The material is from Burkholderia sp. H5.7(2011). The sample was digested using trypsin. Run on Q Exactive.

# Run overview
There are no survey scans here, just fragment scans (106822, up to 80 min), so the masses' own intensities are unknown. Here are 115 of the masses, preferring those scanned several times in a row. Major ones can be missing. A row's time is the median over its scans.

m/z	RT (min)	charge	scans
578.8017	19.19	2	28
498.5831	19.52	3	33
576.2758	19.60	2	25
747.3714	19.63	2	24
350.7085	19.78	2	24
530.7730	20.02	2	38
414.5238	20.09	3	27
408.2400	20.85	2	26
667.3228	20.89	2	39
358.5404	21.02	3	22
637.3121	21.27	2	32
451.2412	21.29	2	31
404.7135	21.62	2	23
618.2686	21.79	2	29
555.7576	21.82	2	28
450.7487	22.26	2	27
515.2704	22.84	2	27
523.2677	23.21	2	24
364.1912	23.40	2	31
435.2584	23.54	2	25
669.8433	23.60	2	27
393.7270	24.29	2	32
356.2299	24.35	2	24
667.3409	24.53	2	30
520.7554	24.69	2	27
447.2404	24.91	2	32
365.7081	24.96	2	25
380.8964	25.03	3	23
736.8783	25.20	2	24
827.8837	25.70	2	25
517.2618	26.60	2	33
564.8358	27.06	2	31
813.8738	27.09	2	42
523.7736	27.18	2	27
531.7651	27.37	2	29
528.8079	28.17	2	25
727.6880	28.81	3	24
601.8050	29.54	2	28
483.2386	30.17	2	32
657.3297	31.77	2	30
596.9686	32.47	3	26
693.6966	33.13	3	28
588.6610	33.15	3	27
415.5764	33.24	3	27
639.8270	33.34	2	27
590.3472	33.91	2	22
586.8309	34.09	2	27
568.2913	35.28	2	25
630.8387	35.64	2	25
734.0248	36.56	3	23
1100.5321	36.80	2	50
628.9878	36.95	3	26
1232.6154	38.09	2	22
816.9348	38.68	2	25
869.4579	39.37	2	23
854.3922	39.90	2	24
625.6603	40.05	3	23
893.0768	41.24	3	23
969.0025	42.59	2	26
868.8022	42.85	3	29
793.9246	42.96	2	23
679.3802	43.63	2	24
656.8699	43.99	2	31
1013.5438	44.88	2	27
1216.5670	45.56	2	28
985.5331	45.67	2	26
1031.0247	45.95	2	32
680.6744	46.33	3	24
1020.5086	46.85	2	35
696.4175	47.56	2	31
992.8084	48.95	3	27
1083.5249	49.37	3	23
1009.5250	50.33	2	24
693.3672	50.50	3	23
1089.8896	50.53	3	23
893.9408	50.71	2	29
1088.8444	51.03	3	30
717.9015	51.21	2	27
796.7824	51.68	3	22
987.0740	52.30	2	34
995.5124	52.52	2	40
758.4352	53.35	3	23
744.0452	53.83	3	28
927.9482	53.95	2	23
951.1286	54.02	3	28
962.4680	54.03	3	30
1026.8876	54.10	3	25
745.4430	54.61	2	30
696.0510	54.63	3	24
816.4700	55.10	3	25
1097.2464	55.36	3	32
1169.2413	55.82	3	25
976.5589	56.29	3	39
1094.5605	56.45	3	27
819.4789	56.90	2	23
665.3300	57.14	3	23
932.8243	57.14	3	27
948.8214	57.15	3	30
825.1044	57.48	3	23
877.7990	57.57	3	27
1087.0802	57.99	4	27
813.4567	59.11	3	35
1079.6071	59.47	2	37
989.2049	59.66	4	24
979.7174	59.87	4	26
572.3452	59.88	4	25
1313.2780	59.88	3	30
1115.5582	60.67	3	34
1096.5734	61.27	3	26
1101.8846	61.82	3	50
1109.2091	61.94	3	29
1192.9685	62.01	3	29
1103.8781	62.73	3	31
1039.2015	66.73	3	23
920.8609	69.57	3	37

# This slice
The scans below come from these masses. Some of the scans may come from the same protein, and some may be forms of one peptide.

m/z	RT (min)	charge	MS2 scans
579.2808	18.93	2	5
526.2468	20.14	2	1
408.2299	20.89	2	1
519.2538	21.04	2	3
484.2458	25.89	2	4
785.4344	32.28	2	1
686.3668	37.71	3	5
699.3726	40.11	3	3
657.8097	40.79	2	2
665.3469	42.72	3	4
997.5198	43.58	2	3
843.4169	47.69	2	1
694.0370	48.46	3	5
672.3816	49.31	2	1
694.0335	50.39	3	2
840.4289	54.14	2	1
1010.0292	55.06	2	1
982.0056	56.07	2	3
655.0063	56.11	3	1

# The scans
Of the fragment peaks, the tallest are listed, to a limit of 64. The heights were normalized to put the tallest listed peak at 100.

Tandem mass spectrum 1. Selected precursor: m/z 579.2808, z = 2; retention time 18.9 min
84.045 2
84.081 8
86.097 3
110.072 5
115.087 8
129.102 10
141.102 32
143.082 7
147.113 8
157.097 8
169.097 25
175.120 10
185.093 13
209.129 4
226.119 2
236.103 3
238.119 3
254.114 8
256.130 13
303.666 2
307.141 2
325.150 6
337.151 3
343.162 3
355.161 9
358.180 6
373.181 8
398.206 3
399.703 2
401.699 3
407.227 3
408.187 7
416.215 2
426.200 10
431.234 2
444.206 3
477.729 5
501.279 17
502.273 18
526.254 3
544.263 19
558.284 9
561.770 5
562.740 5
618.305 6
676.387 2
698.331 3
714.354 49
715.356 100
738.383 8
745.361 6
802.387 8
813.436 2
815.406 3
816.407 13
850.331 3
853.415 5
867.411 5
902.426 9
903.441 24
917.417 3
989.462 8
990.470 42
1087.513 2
Top hit: APSSTPDAAGGAR
ID confidence: high
From: ABC transporter (VL15_17405, A0A0J5WNK7, Burkholderia cepacia)
What each peak is: 714.354 is y8, 141.102 is a2, 169.097 is b2, 502.273 is y6, 256.130 is b3, 175.120 is y1, 426.200 is b5-H2O, 355.161 is int PDAA, 902.426 is y10, 989.462 is y11, 325.150 is b4-H2O, 238.119 is b3-H2O, 815.406 is y9, 444.206 is b5, 343.162 is b4, 416.215 is a5, 431.234 is y5

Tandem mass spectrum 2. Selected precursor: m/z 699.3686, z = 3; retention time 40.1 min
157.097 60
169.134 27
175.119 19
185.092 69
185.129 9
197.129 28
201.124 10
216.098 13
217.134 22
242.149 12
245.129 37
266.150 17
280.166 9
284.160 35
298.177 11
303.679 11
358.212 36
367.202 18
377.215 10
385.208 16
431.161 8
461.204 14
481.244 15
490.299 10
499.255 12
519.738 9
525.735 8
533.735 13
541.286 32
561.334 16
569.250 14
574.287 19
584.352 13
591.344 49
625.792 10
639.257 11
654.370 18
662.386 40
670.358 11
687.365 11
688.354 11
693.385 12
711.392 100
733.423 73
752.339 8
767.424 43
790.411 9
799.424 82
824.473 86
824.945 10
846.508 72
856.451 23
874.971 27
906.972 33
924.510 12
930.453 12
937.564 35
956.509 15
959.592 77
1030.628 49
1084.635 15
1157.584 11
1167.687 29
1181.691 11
Top hit: SPVTNPDAM(ox)HALLATALTTR
ID confidence: high
From: Adenylate cyclase (C5615_08360, A0A2S8IYM0, Burkholderia cepacia)
What each peak is: 799.424 is y15^2, 959.592 is y9, 733.423 is y7, 846.508 is y8, 185.092 is b2, 157.097 is a2, 1030.628 is y10, 767.424 is y15-CH4SO^2, 662.386 is y6, 358.212 is y7-H2O^2, 284.160 is b3, 906.972 is y17^2, 1167.687 is y11, 197.129 is int PV, 169.134 is int PV-CO, 874.971 is y17-CH4SO^2, 856.451 is y16^2, 175.119 is y1, 367.202 is b4-H2O, 266.150 is b3-H2O, 561.334 is y5, 385.208 is b4, 481.244 is b5-H2O, 956.509 is y18^2, 569.250 is b11^2, 584.352 is y11^2, 533.735 is b10^2, 216.098 is int TN, 693.385 is y13^2, 499.255 is b5, 924.510 is y18-CH4SO^2, 298.177 is int PVT, 670.358 is y19^3, 639.257 is int PDAM(ox)HA, 625.792 is b12^2, 490.299 is y4, 377.215 is y3, 201.124 is int VT, 185.129 is int AL, 790.411 is y15-H2O^2, 280.166 is int PVT-H2O, 431.161 is int PDAM(ox)

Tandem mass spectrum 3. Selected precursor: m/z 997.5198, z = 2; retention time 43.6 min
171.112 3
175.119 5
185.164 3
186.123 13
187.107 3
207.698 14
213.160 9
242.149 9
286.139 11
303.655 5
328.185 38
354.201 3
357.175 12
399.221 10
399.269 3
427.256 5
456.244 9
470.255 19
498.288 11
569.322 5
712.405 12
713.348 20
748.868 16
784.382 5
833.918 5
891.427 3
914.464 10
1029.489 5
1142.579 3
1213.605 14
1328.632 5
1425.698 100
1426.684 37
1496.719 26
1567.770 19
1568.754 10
Top hit: VLDVAAPDALDSDKFVYR
ID confidence: high
From: a variant or close relative of ABC transporter (VL15_17405, A0A0J5WNK7, Burkholderia cepacia)
What each peak is: 1425.698 is y12, 328.185 is b3, 1496.719 is y13, 713.348 is y12^2, 1567.770 is y14, 748.868 is y13^2, 1213.605 is y10, 357.175 is int DVAA, 712.405 is y5, 498.288 is b5, 286.139 is int DVA, 914.464 is y7, 399.221 is int LDVA, 213.160 is b2, 242.149 is int VAA, 784.382 is y14^2, 1328.632 is y11, 569.322 is b6, 833.918 is y15^2, 175.119 is y1, 427.256 is b4, 1029.489 is y8, 891.427 is y16^2, 1142.579 is y9, 185.164 is a2, 171.112 is int VA

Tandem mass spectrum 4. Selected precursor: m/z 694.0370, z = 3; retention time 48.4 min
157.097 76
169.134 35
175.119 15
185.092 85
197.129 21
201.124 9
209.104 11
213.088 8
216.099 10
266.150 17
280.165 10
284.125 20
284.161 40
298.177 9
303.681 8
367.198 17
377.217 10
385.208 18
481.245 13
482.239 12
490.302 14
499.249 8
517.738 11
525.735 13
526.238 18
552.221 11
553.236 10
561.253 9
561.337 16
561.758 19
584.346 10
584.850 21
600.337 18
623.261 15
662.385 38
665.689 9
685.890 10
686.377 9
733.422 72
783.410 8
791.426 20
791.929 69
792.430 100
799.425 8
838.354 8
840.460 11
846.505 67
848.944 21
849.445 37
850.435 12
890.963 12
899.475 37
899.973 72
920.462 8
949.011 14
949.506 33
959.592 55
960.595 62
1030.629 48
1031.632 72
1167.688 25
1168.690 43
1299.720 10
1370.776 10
Against scan 2, this peptide measures about 15.99 Da lighter. Shared peaks include that scan's y5, y6, y7, y8, y9, y10, y11 and y11^2. Moved by the same mass, divided by the ion's charge: scan 2's b10^2 to 525.735, b11^2 to 561.253, y15^2 to 791.426.
Top hit: SPVTNPDAMHALLATALTTR
ID confidence: high
From: Adenylate cyclase (C5615_08360, A0A2S8IYM0, Burkholderia cepacia)
What each peak is: 185.092 is b2, 157.097 is a2, 733.422 is y7, 846.505 is y8, 960.595 is y9 isotope, 959.592 is y9, 1030.629 is y10, 284.161 is b3, 662.385 is y6, 169.134 is int PV-CO, 1167.688 is y11, 197.129 is int PV, 284.125 is int PDA, 791.426 is y15^2, 385.208 is b4, 367.198 is b4-H2O, 266.150 is b3-H2O, 561.337 is y5, 623.261 is int PDAMHA, 175.119 is y1, 490.302 is y4, 481.245 is b5-H2O, 525.735 is b10^2, 209.104 is int HA, 552.221 is int PDAMH, 584.346 is y11^2, 280.165 is int PVT-H2O, 377.217 is y3, 216.099 is int TN, 201.124 is int VT, 561.253 is b11^2, 298.177 is int PVT, 499.249 is b5, 213.088 is int PD

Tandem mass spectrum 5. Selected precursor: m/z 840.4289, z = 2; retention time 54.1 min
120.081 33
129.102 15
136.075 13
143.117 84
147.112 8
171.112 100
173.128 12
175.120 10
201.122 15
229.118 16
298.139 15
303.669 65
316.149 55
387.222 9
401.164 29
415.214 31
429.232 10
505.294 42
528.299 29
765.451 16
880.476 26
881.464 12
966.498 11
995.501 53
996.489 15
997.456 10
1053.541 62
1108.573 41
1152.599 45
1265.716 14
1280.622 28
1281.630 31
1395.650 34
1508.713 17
Top hit: AVLDGDLDDFISASLK with an M+1 precursor
ID confidence: high
From: Peptide chain release factor 2 (prfB, A0A2S8IEH4, Burkholderia cepacia)
What each peak is: 171.112 is b2, 143.117 is a2, 995.501 is y9, 505.294 is y5, 1108.573 is y10, 1395.650 is y13, 120.081 is imm(F), 1281.630 is y12 isotope, 401.164 is int LDGD, 1280.622 is y12, 880.476 is y8, 765.451 is y7, 229.118 is int LD, 201.122 is int IS, 129.102 is y1-H2O, 173.128 is int IS-CO, 147.112 is y1

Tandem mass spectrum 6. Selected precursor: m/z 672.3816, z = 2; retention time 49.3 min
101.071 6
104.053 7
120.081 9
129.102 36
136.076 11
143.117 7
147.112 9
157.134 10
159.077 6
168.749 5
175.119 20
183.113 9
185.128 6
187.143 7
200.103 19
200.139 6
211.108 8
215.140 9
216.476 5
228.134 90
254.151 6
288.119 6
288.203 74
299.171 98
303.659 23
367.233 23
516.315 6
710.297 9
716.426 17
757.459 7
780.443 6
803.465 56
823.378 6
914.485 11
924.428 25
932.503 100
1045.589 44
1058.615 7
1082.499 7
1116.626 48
Top hit: LNAIESSLLDLR
ID confidence: high
From: Peptide chain release factor 2 (prfB, A0A2S8IEH4, Burkholderia cepacia)
What each peak is: 932.503 is y8, 299.171 is b3, 228.134 is b2, 288.203 is y2, 803.465 is y7, 1116.626 is y10, 1045.589 is y9, 175.119 is y1, 716.426 is y6, 157.134 is int AI-CO, 211.108 is b2-NH3, 200.139 is a2, 185.128 is int AI, 516.315 is y4

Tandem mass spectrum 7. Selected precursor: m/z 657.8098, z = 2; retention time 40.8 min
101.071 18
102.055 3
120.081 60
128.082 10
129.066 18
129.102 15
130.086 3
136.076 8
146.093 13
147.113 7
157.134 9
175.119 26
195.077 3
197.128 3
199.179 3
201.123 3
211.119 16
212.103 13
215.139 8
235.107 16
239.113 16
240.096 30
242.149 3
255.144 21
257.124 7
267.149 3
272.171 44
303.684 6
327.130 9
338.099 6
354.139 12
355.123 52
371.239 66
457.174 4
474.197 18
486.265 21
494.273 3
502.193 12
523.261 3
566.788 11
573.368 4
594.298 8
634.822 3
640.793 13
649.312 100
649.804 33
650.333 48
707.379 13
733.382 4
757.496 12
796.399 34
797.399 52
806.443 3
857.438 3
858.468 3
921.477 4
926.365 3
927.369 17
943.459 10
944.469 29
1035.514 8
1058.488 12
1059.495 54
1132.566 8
Top hit: QQDFFYDVPR
ID confidence: high
From: Adenylate cyclase (C5615_08360, A0A2S8IYM0, Burkholderia cepacia)
What each peak is: 371.239 is y3, 120.081 is imm(F), 355.123 is b3-NH3, 272.171 is y2, 796.399 is y6, 240.096 is b2-NH3, 175.119 is y1, 255.144 is y2-NH3, 486.265 is y4, 101.071 is a1, 239.113 is b2-H2O, 502.193 is b4-NH3, 1058.488 is y8, 354.139 is b3-H2O, 943.459 is y7, 136.076 is imm(Y), 257.124 is b2, 926.365 is b7-H2O, 197.128 is int VP

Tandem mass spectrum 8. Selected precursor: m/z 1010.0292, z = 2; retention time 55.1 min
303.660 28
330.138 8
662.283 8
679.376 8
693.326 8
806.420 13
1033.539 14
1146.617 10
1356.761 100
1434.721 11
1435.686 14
Top hit: DPHTPNLPISGIGGISTWR with an M+1 precursor
ID confidence: low
From: dihydrouracil dehydrogenase (NAD(+)) (WJ33_28970, A0A103R841, Burkholderia ubonensis), if the peptide is right
What each peak is: 1356.761 is y13, 1033.539 is y10, 1146.617 is y11, 662.283 is b6

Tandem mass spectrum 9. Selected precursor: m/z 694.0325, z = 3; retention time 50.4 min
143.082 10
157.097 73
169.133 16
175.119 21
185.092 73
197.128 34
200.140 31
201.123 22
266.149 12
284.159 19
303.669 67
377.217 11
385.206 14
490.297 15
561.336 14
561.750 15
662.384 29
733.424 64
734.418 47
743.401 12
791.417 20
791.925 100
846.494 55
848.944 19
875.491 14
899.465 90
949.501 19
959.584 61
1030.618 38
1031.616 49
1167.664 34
The same precursor as scan 4, but 2 min later. The peaks in common include scan 4's y5, y6, y7, y8, y9, y10, y11 and y15^2.
Top hit: SPVTNPDAMHALLATALTTR
ID confidence: high
From: Adenylate cyclase (C5615_08360, A0A2S8IYM0, Burkholderia cepacia)
What each peak is: 185.092 is b2, 157.097 is a2, 733.424 is y7, 959.584 is y9, 846.494 is y8, 1031.616 is y10 isotope, 1030.618 is y10, 1167.664 is y11, 197.128 is int PV, 662.384 is y6, 201.123 is int VT, 175.119 is y1, 791.417 is y15^2, 284.159 is b3, 169.133 is int PV-CO, 490.297 is y4, 561.336 is y5, 385.206 is b4, 266.149 is b3-H2O, 377.217 is y3

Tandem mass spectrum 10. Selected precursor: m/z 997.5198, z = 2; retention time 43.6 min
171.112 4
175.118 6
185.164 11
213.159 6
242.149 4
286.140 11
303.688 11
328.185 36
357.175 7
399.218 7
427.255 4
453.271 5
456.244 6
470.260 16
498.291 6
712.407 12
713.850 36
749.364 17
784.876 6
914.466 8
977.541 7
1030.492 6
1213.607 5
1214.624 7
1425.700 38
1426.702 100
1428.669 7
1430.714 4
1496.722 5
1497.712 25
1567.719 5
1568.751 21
Same precursor as scan 3 and at about the same time. The peaks in common include that scan's b4, b5, y1, y5, y7, y10, y12 and y13.
Top hit: VLDVAAPDALDSDKFVYR
ID confidence: high
From: a variant or close relative of ABC transporter (VL15_17405, A0A0J5WNK7, Burkholderia cepacia)
What each peak is: 1425.700 is y12, 328.185 is b3, 712.407 is y5, 286.140 is int DVA, 185.164 is a2, 914.466 is y7, 357.175 is int DVAA, 175.118 is y1, 213.159 is b2, 498.291 is b5, 1213.607 is y10, 1496.722 is y13, 242.149 is int VAA, 427.255 is b4

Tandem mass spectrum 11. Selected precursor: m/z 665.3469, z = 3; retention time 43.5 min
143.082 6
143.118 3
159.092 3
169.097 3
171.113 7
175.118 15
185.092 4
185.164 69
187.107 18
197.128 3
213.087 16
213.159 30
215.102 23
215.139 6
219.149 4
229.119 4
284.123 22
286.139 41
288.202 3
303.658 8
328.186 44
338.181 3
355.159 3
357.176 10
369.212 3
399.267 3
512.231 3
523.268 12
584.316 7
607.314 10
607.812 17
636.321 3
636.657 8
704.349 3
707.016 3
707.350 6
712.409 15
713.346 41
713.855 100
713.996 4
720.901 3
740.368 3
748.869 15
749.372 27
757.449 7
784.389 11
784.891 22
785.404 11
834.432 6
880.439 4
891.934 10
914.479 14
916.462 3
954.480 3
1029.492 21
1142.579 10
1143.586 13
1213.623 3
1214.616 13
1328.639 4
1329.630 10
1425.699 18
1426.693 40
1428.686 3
Same neutral mass as scan 3, at another charge and at about the same time. Recurring here: scan 3's y8, y9, y10, y11, y12, y12^2, y13^2 and y14^2.
Top hit: VLDVAAPDALDSDKFVYR
ID confidence: high
From: a variant or close relative of ABC transporter (VL15_17405, A0A0J5WNK7, Burkholderia cepacia)
What each peak is: 185.164 is a2, 328.186 is b3, 713.346 is y12^2, 286.139 is int DVA, 213.159 is b2, 284.123 is int APD, 1029.492 is y8, 1425.699 is y12, 712.409 is y5, 175.118 is y1, 748.869 is y13^2, 914.479 is y7, 1143.586 is y9 isotope, 784.389 is y14^2, 357.176 is int DVAA, 1142.579 is y9, 607.314 is y10^2, 584.316 is y4, 834.432 is b9-H2O, 1328.639 is y11, 355.159 is int AAPD, 1213.623 is y10, 512.231 is int PDALD, 338.181 is y2, 704.349 is y12-H2O^2

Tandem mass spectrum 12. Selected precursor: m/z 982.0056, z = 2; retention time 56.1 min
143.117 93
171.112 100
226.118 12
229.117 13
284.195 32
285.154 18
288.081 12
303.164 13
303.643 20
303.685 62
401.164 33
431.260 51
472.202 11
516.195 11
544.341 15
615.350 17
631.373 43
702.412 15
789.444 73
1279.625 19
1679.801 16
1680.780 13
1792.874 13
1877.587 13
Top hit: AVLDGDLDDFISASLKQGV
ID confidence: fairly high
From: Peptide chain release factor 2 (prfB, A0A2S8IEH4, Burkholderia cepacia)
What each peak is: 171.112 is b2, 143.117 is a2, 789.444 is y8, 431.260 is y4, 631.373 is y6, 401.164 is int LDGD, 284.195 is b3, 285.154 is y3-H2O, 1679.801 is y16, 702.412 is y7, 544.341 is y5, 1792.874 is y17, 229.117 is int LD, 303.164 is y3, 288.081 is int DGD

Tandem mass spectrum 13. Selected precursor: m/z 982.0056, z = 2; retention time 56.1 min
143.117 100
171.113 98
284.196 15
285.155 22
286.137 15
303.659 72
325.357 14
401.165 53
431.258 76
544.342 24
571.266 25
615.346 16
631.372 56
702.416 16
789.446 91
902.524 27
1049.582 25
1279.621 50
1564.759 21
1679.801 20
Same precursor as scan 12 and at about the same time. Shared peaks include scan 12's b2, b3, y4, y5, y6, y7, y8 and y16.
Top hit: AVLDGDLDDFISASLKQGV
ID confidence: high
From: Peptide chain release factor 2 (prfB, A0A2S8IEH4, Burkholderia cepacia)
What each peak is: 143.117 is a2, 171.113 is b2, 789.446 is y8, 431.258 is y4, 631.372 is y6, 401.165 is int LDGD, 1279.621 is y12, 902.524 is y9, 571.266 is b6, 1049.582 is y10, 544.342 is y5, 285.155 is y3-H2O, 1564.759 is y15, 1679.801 is y16, 702.416 is y7, 286.137 is y3-NH3, 284.196 is b3

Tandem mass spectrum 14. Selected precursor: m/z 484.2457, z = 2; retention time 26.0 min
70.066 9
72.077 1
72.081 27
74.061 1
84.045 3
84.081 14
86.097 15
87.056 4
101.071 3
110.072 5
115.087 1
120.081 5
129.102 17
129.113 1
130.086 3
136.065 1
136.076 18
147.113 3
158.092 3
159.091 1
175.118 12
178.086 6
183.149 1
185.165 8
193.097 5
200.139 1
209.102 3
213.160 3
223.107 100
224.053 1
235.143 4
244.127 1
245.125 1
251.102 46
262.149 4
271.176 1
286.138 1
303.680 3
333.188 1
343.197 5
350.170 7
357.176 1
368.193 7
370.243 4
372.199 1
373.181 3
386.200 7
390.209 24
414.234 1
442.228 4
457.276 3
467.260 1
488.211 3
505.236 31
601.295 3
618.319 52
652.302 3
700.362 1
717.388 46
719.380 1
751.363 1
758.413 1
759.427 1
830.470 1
Top hit: SYVLDQSR
ID confidence: high
From: Peptide chain release factor 2 (prfB, A0A2S8IEH4, Burkholderia cepacia)
What each peak is: 223.107 is a2, 618.319 is y5, 251.102 is b2, 717.388 is y6, 505.236 is y4, 72.081 is imm(V), 390.209 is y3, 136.076 is imm(Y), 86.097 is imm(L/I), 175.118 is y1, 185.165 is int VL-CO, 350.170 is b3, 262.149 is y2, 213.160 is int VL, 101.071 is imm(Q), 158.092 is y1-NH3, 373.181 is y3-NH3, 601.295 is y5-NH3, 84.045 is imm(Q-NH3), 488.211 is y4-NH3, 357.176 is int LDQ, 245.125 is y2-NH3, 700.362 is y6-NH3, 372.199 is y3-H2O, 129.113 is imm(R)

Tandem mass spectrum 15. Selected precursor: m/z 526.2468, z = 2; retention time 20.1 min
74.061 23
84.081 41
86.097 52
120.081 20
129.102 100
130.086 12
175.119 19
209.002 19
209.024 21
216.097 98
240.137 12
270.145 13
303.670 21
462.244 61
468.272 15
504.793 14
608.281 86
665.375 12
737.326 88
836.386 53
Top hit: TNVEMSNTR
ID confidence: high
From: Peptide chain release factor 2 (prfB, A0A2S8IEH4, Burkholderia cepacia)
What each peak is: 216.097 is b2, 737.326 is y6, 608.281 is y5, 836.386 is y7, 74.061 is a1, 175.119 is y1

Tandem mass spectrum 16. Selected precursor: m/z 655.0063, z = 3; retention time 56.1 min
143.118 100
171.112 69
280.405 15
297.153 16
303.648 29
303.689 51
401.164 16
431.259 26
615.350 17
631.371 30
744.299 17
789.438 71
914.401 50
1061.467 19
The same neutral mass as scan 12, at another charge and at about the same time. Recurring here: scan 12's b2, y4, y6 and y8.
Top hit: AVLDGDLDDFISASLKQGV
ID confidence: fairly high
From: Peptide chain release factor 2 (prfB, A0A2S8IEH4, Burkholderia cepacia)
What each peak is: 143.118 is a2, 789.438 is y8, 171.112 is b2, 914.401 is b9, 631.371 is y6, 431.259 is y4, 1061.467 is b10, 401.164 is int LDGD

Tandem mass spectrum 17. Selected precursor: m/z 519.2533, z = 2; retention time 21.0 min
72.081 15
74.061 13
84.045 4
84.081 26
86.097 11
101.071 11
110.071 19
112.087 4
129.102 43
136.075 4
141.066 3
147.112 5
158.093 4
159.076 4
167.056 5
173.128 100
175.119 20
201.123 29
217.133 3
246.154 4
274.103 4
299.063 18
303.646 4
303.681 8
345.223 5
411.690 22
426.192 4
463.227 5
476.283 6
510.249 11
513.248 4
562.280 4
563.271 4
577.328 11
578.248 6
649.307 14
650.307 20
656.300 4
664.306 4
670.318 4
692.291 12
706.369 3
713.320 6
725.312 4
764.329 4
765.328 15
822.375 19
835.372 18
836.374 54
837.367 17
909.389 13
Top hit: KSPFDSSGGR
ID confidence: high
From: Peptide chain release factor 2 (prfB, A0A2S8IEH4, Burkholderia cepacia)
What each peak is: 84.081 is imm(K-NH3), 411.690 is y8^2, 175.119 is y1, 822.375 is y8, 909.389 is y9, 510.249 is p-H2O^2, 578.248 is y6, 463.227 is y5, 158.093 is y1-NH3, 725.312 is y7, 112.087 is imm(R-NH3)

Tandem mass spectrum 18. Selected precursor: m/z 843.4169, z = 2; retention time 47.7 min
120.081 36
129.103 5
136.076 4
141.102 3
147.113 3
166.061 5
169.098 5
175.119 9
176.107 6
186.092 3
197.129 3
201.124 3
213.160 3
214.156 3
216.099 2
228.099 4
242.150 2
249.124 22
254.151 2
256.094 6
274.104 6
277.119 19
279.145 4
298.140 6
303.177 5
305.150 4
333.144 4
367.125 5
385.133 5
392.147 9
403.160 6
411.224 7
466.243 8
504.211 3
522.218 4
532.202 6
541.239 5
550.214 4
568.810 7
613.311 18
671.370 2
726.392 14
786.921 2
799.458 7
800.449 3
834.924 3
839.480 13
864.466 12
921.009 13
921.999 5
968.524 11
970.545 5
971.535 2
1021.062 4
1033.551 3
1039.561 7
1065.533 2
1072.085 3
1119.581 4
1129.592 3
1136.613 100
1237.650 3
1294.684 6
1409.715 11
Top hit: FEDGTPAELIFYQR
ID confidence: high
From: Adenylate cyclase (C5615_08360, A0A2S8IYM0, Burkholderia cepacia)
What each peak is: 1136.613 is y9, 120.081 is imm(F), 249.124 is a2, 277.119 is b2, 613.311 is y4, 726.392 is y5, 839.480 is y6, 1409.715 is y12, 968.524 is y7, 175.119 is y1, 392.147 is b3, 466.243 is y3, 1039.561 is y8, 411.224 is int PAEL, 568.810 is y9^2, 532.202 is b5-H2O, 274.104 is int DGT, 256.094 is int DGT-H2O, 298.140 is int PAE, 1294.684 is y11, 169.098 is int PA, 303.177 is y2, 522.218 is a5, 550.214 is b5, 136.076 is imm(Y), 1119.581 is y9-NH3, 141.102 is int PA-CO, 1237.650 is y10

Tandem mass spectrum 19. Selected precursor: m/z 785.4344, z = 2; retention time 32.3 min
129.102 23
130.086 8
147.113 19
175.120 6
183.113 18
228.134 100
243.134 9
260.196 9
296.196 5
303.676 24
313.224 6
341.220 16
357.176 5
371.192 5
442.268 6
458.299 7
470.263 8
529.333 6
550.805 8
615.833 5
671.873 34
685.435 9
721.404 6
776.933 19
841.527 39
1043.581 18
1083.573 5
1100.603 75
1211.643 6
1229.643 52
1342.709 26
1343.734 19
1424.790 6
Top hit: GAVLEGSDGVRAPTLK
ID confidence: high
From: ABC transporter (VL15_17405, A0A0J5WNK7, Burkholderia cepacia)
What each peak is: 228.134 is b3, 1100.603 is y11, 1229.643 is y12, 841.527 is y8, 671.873 is y13^2, 129.102 is y1-H2O, 147.113 is y1, 1043.581 is y10, 341.220 is b4, 260.196 is y2, 243.134 is int LE, 685.435 is y6, 130.086 is y1-NH3, 470.263 is b5, 550.805 is y11^2, 458.299 is y4, 442.268 is a5, 1211.643 is y12-H2O, 529.333 is y5, 1424.790 is y14-NH3, 721.404 is y14^2, 313.224 is a4, 1083.573 is y11-NH3

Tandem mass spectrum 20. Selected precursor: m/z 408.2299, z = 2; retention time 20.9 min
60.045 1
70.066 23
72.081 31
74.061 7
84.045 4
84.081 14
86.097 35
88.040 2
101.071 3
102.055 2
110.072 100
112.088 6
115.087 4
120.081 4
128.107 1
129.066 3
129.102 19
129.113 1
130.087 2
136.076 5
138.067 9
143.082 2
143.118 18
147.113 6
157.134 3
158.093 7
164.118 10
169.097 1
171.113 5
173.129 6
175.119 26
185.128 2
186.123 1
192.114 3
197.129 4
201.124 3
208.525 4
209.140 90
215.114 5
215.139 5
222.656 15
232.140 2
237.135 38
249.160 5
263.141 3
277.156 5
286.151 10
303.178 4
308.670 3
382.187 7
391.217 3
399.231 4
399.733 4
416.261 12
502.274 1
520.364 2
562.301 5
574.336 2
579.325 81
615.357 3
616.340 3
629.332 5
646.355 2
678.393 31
Top hit: HVYLAGR
ID confidence: high
From: Adenylate cyclase (C5615_08360, A0A2S8IYM0, Burkholderia cepacia)
What each peak is: 110.072 is imm(H), 209.140 is a2, 579.325 is y5, 237.135 is b2, 86.097 is imm(L/I), 72.081 is imm(V), 678.393 is y6, 175.119 is y1, 416.261 is y4, 286.151 is y3-NH3, 158.093 is y1-NH3, 382.187 is b3-H2O, 112.088 is imm(R-NH3), 136.076 is imm(Y), 277.156 is int YL, 215.114 is y2-NH3, 562.301 is y5-NH3, 249.160 is int YL-CO, 303.178 is y3, 157.134 is int LA-CO, 263.141 is int VY, 101.071 is int AG-CO, 129.066 is int AG, 185.128 is int LA, 232.140 is y2, 129.113 is imm(R)

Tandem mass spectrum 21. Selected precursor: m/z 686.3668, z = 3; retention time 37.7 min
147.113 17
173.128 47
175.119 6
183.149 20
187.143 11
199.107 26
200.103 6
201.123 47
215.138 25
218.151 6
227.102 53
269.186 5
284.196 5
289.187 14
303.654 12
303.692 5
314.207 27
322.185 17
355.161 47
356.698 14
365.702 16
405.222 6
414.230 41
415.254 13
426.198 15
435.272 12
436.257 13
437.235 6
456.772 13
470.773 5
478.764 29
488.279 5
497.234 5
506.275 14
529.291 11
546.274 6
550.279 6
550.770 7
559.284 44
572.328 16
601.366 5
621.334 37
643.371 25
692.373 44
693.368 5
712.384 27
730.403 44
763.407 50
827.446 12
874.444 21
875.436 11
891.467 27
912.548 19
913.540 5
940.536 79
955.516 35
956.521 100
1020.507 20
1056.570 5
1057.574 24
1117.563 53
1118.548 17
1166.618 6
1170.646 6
Top hit: IAHIHASPIPEQAAGQFAAK
ID confidence: high
From: SnoaL-like domain protein (DM43_5456, A0AA89CL11, Burkholderia cepacia)
What each peak is: 940.536 is b9, 227.102 is int PE, 1117.563 is y11, 763.407 is y8, 201.123 is y2-NH3, 355.161 is int PEQ, 559.284 is y11^2, 692.373 is y7, 730.403 is b7, 414.230 is b8^2, 621.334 is y6, 712.384 is b7-H2O, 891.467 is y9, 199.107 is int PE-CO, 643.371 is b6, 874.444 is y9-NH3, 1020.507 is y10, 322.185 is b3, 147.113 is y1, 365.702 is b7^2, 572.328 is b5, 426.198 is int PEQA, 289.187 is y3, 356.698 is b7-H2O^2, 436.257 is y4, 827.446 is b8, 435.272 is b4, 550.770 is y11-NH3^2, 550.279 is y11-H2O^2, 218.151 is y2, 405.222 is b8-H2O^2, 1166.618 is b11, 200.103 is int QA, 470.773 is b9^2, 497.234 is int PEQAA
Probably mixed in: SLLTPEQIAAAQK (2+), giving 314.207 is b3, 415.254 is b4, 488.279 is y5, 601.366 is y6, 955.516 is y9, 1056.570 is y10

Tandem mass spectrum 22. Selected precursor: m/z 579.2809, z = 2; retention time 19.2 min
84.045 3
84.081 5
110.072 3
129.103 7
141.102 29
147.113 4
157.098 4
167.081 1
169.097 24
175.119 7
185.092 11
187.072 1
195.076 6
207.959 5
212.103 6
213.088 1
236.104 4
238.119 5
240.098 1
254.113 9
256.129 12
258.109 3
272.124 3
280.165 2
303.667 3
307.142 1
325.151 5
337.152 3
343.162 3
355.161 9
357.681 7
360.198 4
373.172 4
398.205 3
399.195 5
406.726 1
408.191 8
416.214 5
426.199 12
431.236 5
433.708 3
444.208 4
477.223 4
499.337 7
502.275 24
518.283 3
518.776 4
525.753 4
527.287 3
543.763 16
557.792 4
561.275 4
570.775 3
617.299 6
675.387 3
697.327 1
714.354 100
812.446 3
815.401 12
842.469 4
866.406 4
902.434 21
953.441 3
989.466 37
Same precursor as scan 1 and at about the same time. Recurring here: scan 1's b5, y1, y5, y6, y8, y9, y10 and y11.
Top hit: APSSTPDAAGGAR
ID confidence: high
From: ABC transporter (VL15_17405, A0A0J5WNK7, Burkholderia cepacia)
What each peak is: 714.354 is y8, 989.466 is y11, 141.102 is a2, 502.275 is y6, 169.097 is b2, 902.434 is y10, 543.763 is y12^2, 815.401 is y9, 426.199 is b5-H2O, 256.129 is b3, 185.092 is int PS, 355.161 is int PDAA, 254.113 is int PSS-H2O, 175.119 is y1, 357.681 is y8^2, 617.299 is y7, 399.195 is y9-H2O^2, 416.214 is a5, 325.151 is b4-H2O, 431.236 is y5, 238.119 is b3-H2O, 157.098 is int PS-CO, 444.208 is b5, 360.198 is y4, 373.172 is int PSST, 343.162 is b4, 272.124 is int PSS, 258.109 is int DAA, 167.081 is int PS-H2O, 697.327 is y8-NH3, 213.088 is int PD, 187.072 is int DA

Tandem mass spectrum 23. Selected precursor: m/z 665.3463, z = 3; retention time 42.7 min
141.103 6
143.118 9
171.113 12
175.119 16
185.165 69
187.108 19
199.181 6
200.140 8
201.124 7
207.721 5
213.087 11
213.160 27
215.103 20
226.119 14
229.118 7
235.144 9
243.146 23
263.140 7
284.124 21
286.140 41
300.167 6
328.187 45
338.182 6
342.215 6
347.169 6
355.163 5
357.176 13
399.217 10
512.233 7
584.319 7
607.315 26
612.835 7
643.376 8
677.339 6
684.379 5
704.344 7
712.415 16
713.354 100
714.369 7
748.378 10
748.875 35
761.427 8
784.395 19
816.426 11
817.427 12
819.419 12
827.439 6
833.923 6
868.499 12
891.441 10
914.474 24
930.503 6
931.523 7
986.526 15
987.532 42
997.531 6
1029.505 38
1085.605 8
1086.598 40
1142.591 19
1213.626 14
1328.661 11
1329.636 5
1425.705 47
Same precursor as scan 11. Recurring here: that scan's y9, y10, y10^2, y11, y12, y12^2, y13^2 and y14^2.
Top hit: VLDVAAPDALDSDKFVYR
ID confidence: high
From: a variant or close relative of ABC transporter (VL15_17405, A0A0J5WNK7, Burkholderia cepacia)
What each peak is: 713.354 is y12^2, 185.165 is a2, 1425.705 is y12, 328.187 is b3, 286.140 is int DVA, 1029.505 is y8, 748.875 is y13^2, 213.160 is b2, 607.315 is y10^2, 914.474 is y7, 284.124 is int APD, 215.103 is int DV, 784.395 is y14^2, 187.108 is int DV-CO, 1142.591 is y9, 175.119 is y1, 712.415 is y5, 1213.626 is y10, 357.176 is int DVAA, 171.113 is int VA, 213.087 is int PD, 1328.661 is y11, 891.441 is y16^2, 143.118 is int VA-CO, 235.144 is int VY-CO, 512.233 is int PDALD, 704.344 is y12-H2O^2, 263.140 is int VY, 229.118 is int LD, 584.319 is y4, 201.124 is int LD-CO, 827.439 is y6, 833.923 is y15^2, 338.182 is y2, 355.163 is int AAPD

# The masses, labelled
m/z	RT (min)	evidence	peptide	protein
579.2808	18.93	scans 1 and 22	APSSTPDAAGGAR	ABC transporter (A0A0J5WNK7)
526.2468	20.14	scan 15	TNVEMSNTR	prfB
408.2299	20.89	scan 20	HVYLAGR	Adenylate cyclase (A0A2S8IYM0)
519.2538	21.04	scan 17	KSPFDSSGGR	prfB
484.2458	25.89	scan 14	SYVLDQSR	prfB
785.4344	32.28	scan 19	GAVLEGSDGVRAPTLK	ABC transporter (A0A0J5WNK7)
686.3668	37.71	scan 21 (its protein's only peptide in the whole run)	IAHIHASPIPEQAAGQFAAK	SnoaL-like domain protein (A0AA89CL11) (rests on one peptide)
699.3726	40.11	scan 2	SPVTNPDAM(ox)HALLATALTTR	Adenylate cyclase (A0A2S8IYM0)
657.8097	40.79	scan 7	QQDFFYDVPR	Adenylate cyclase (A0A2S8IYM0)
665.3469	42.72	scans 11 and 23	VLDVAAPDALDSDKFVYR	a variant or close relative of ABC transporter (A0A0J5WNK7)
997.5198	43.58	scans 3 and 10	VLDVAAPDALDSDKFVYR	a variant or close relative of ABC transporter (A0A0J5WNK7)
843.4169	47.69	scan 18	FEDGTPAELIFYQR	Adenylate cyclase (A0A2S8IYM0)
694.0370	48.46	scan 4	SPVTNPDAMHALLATALTTR	Adenylate cyclase (A0A2S8IYM0)
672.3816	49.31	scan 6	LNAIESSLLDLR	prfB
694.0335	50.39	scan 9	SPVTNPDAMHALLATALTTR	Adenylate cyclase (A0A2S8IYM0)
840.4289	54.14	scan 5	AVLDGDLDDFISASLK with an M+1 precursor	prfB
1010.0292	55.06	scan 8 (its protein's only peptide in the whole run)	DPHTPNLPISGIGGISTWR with an M+1 precursor (uncertain)	dihydrouracil dehydrogenase (NAD(+)) (A0A103R841), if the peptide is right (rests on one peptide)
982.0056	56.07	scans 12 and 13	AVLDGDLDDFISASLKQGV	prfB
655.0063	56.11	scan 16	AVLDGDLDDFISASLKQGV	prfB

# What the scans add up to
- Scans 1, 3, 10, 11, 19, 22 and 23: 3 peptides of ABC transporter (VL15_17405, A0A0J5WNK7, Burkholderia cepacia) or of its close relatives.
- Scans 2, 4, 7, 9, 18 and 20: 4 peptides of Adenylate cyclase (C5615_08360, A0A2S8IYM0, Burkholderia cepacia). These scans cover residues 34-43, 51-64, 78-97 and 105-111 of its 177 residues.
- Scans 5, 6, 12, 13, 14, 15, 16 and 17: 6 peptides of Peptide chain release factor 2 (prfB, A0A2S8IEH4, Burkholderia cepacia). These scans cover residues 6-17, 206-215, 327-334 and 340-367 of its 367 residues.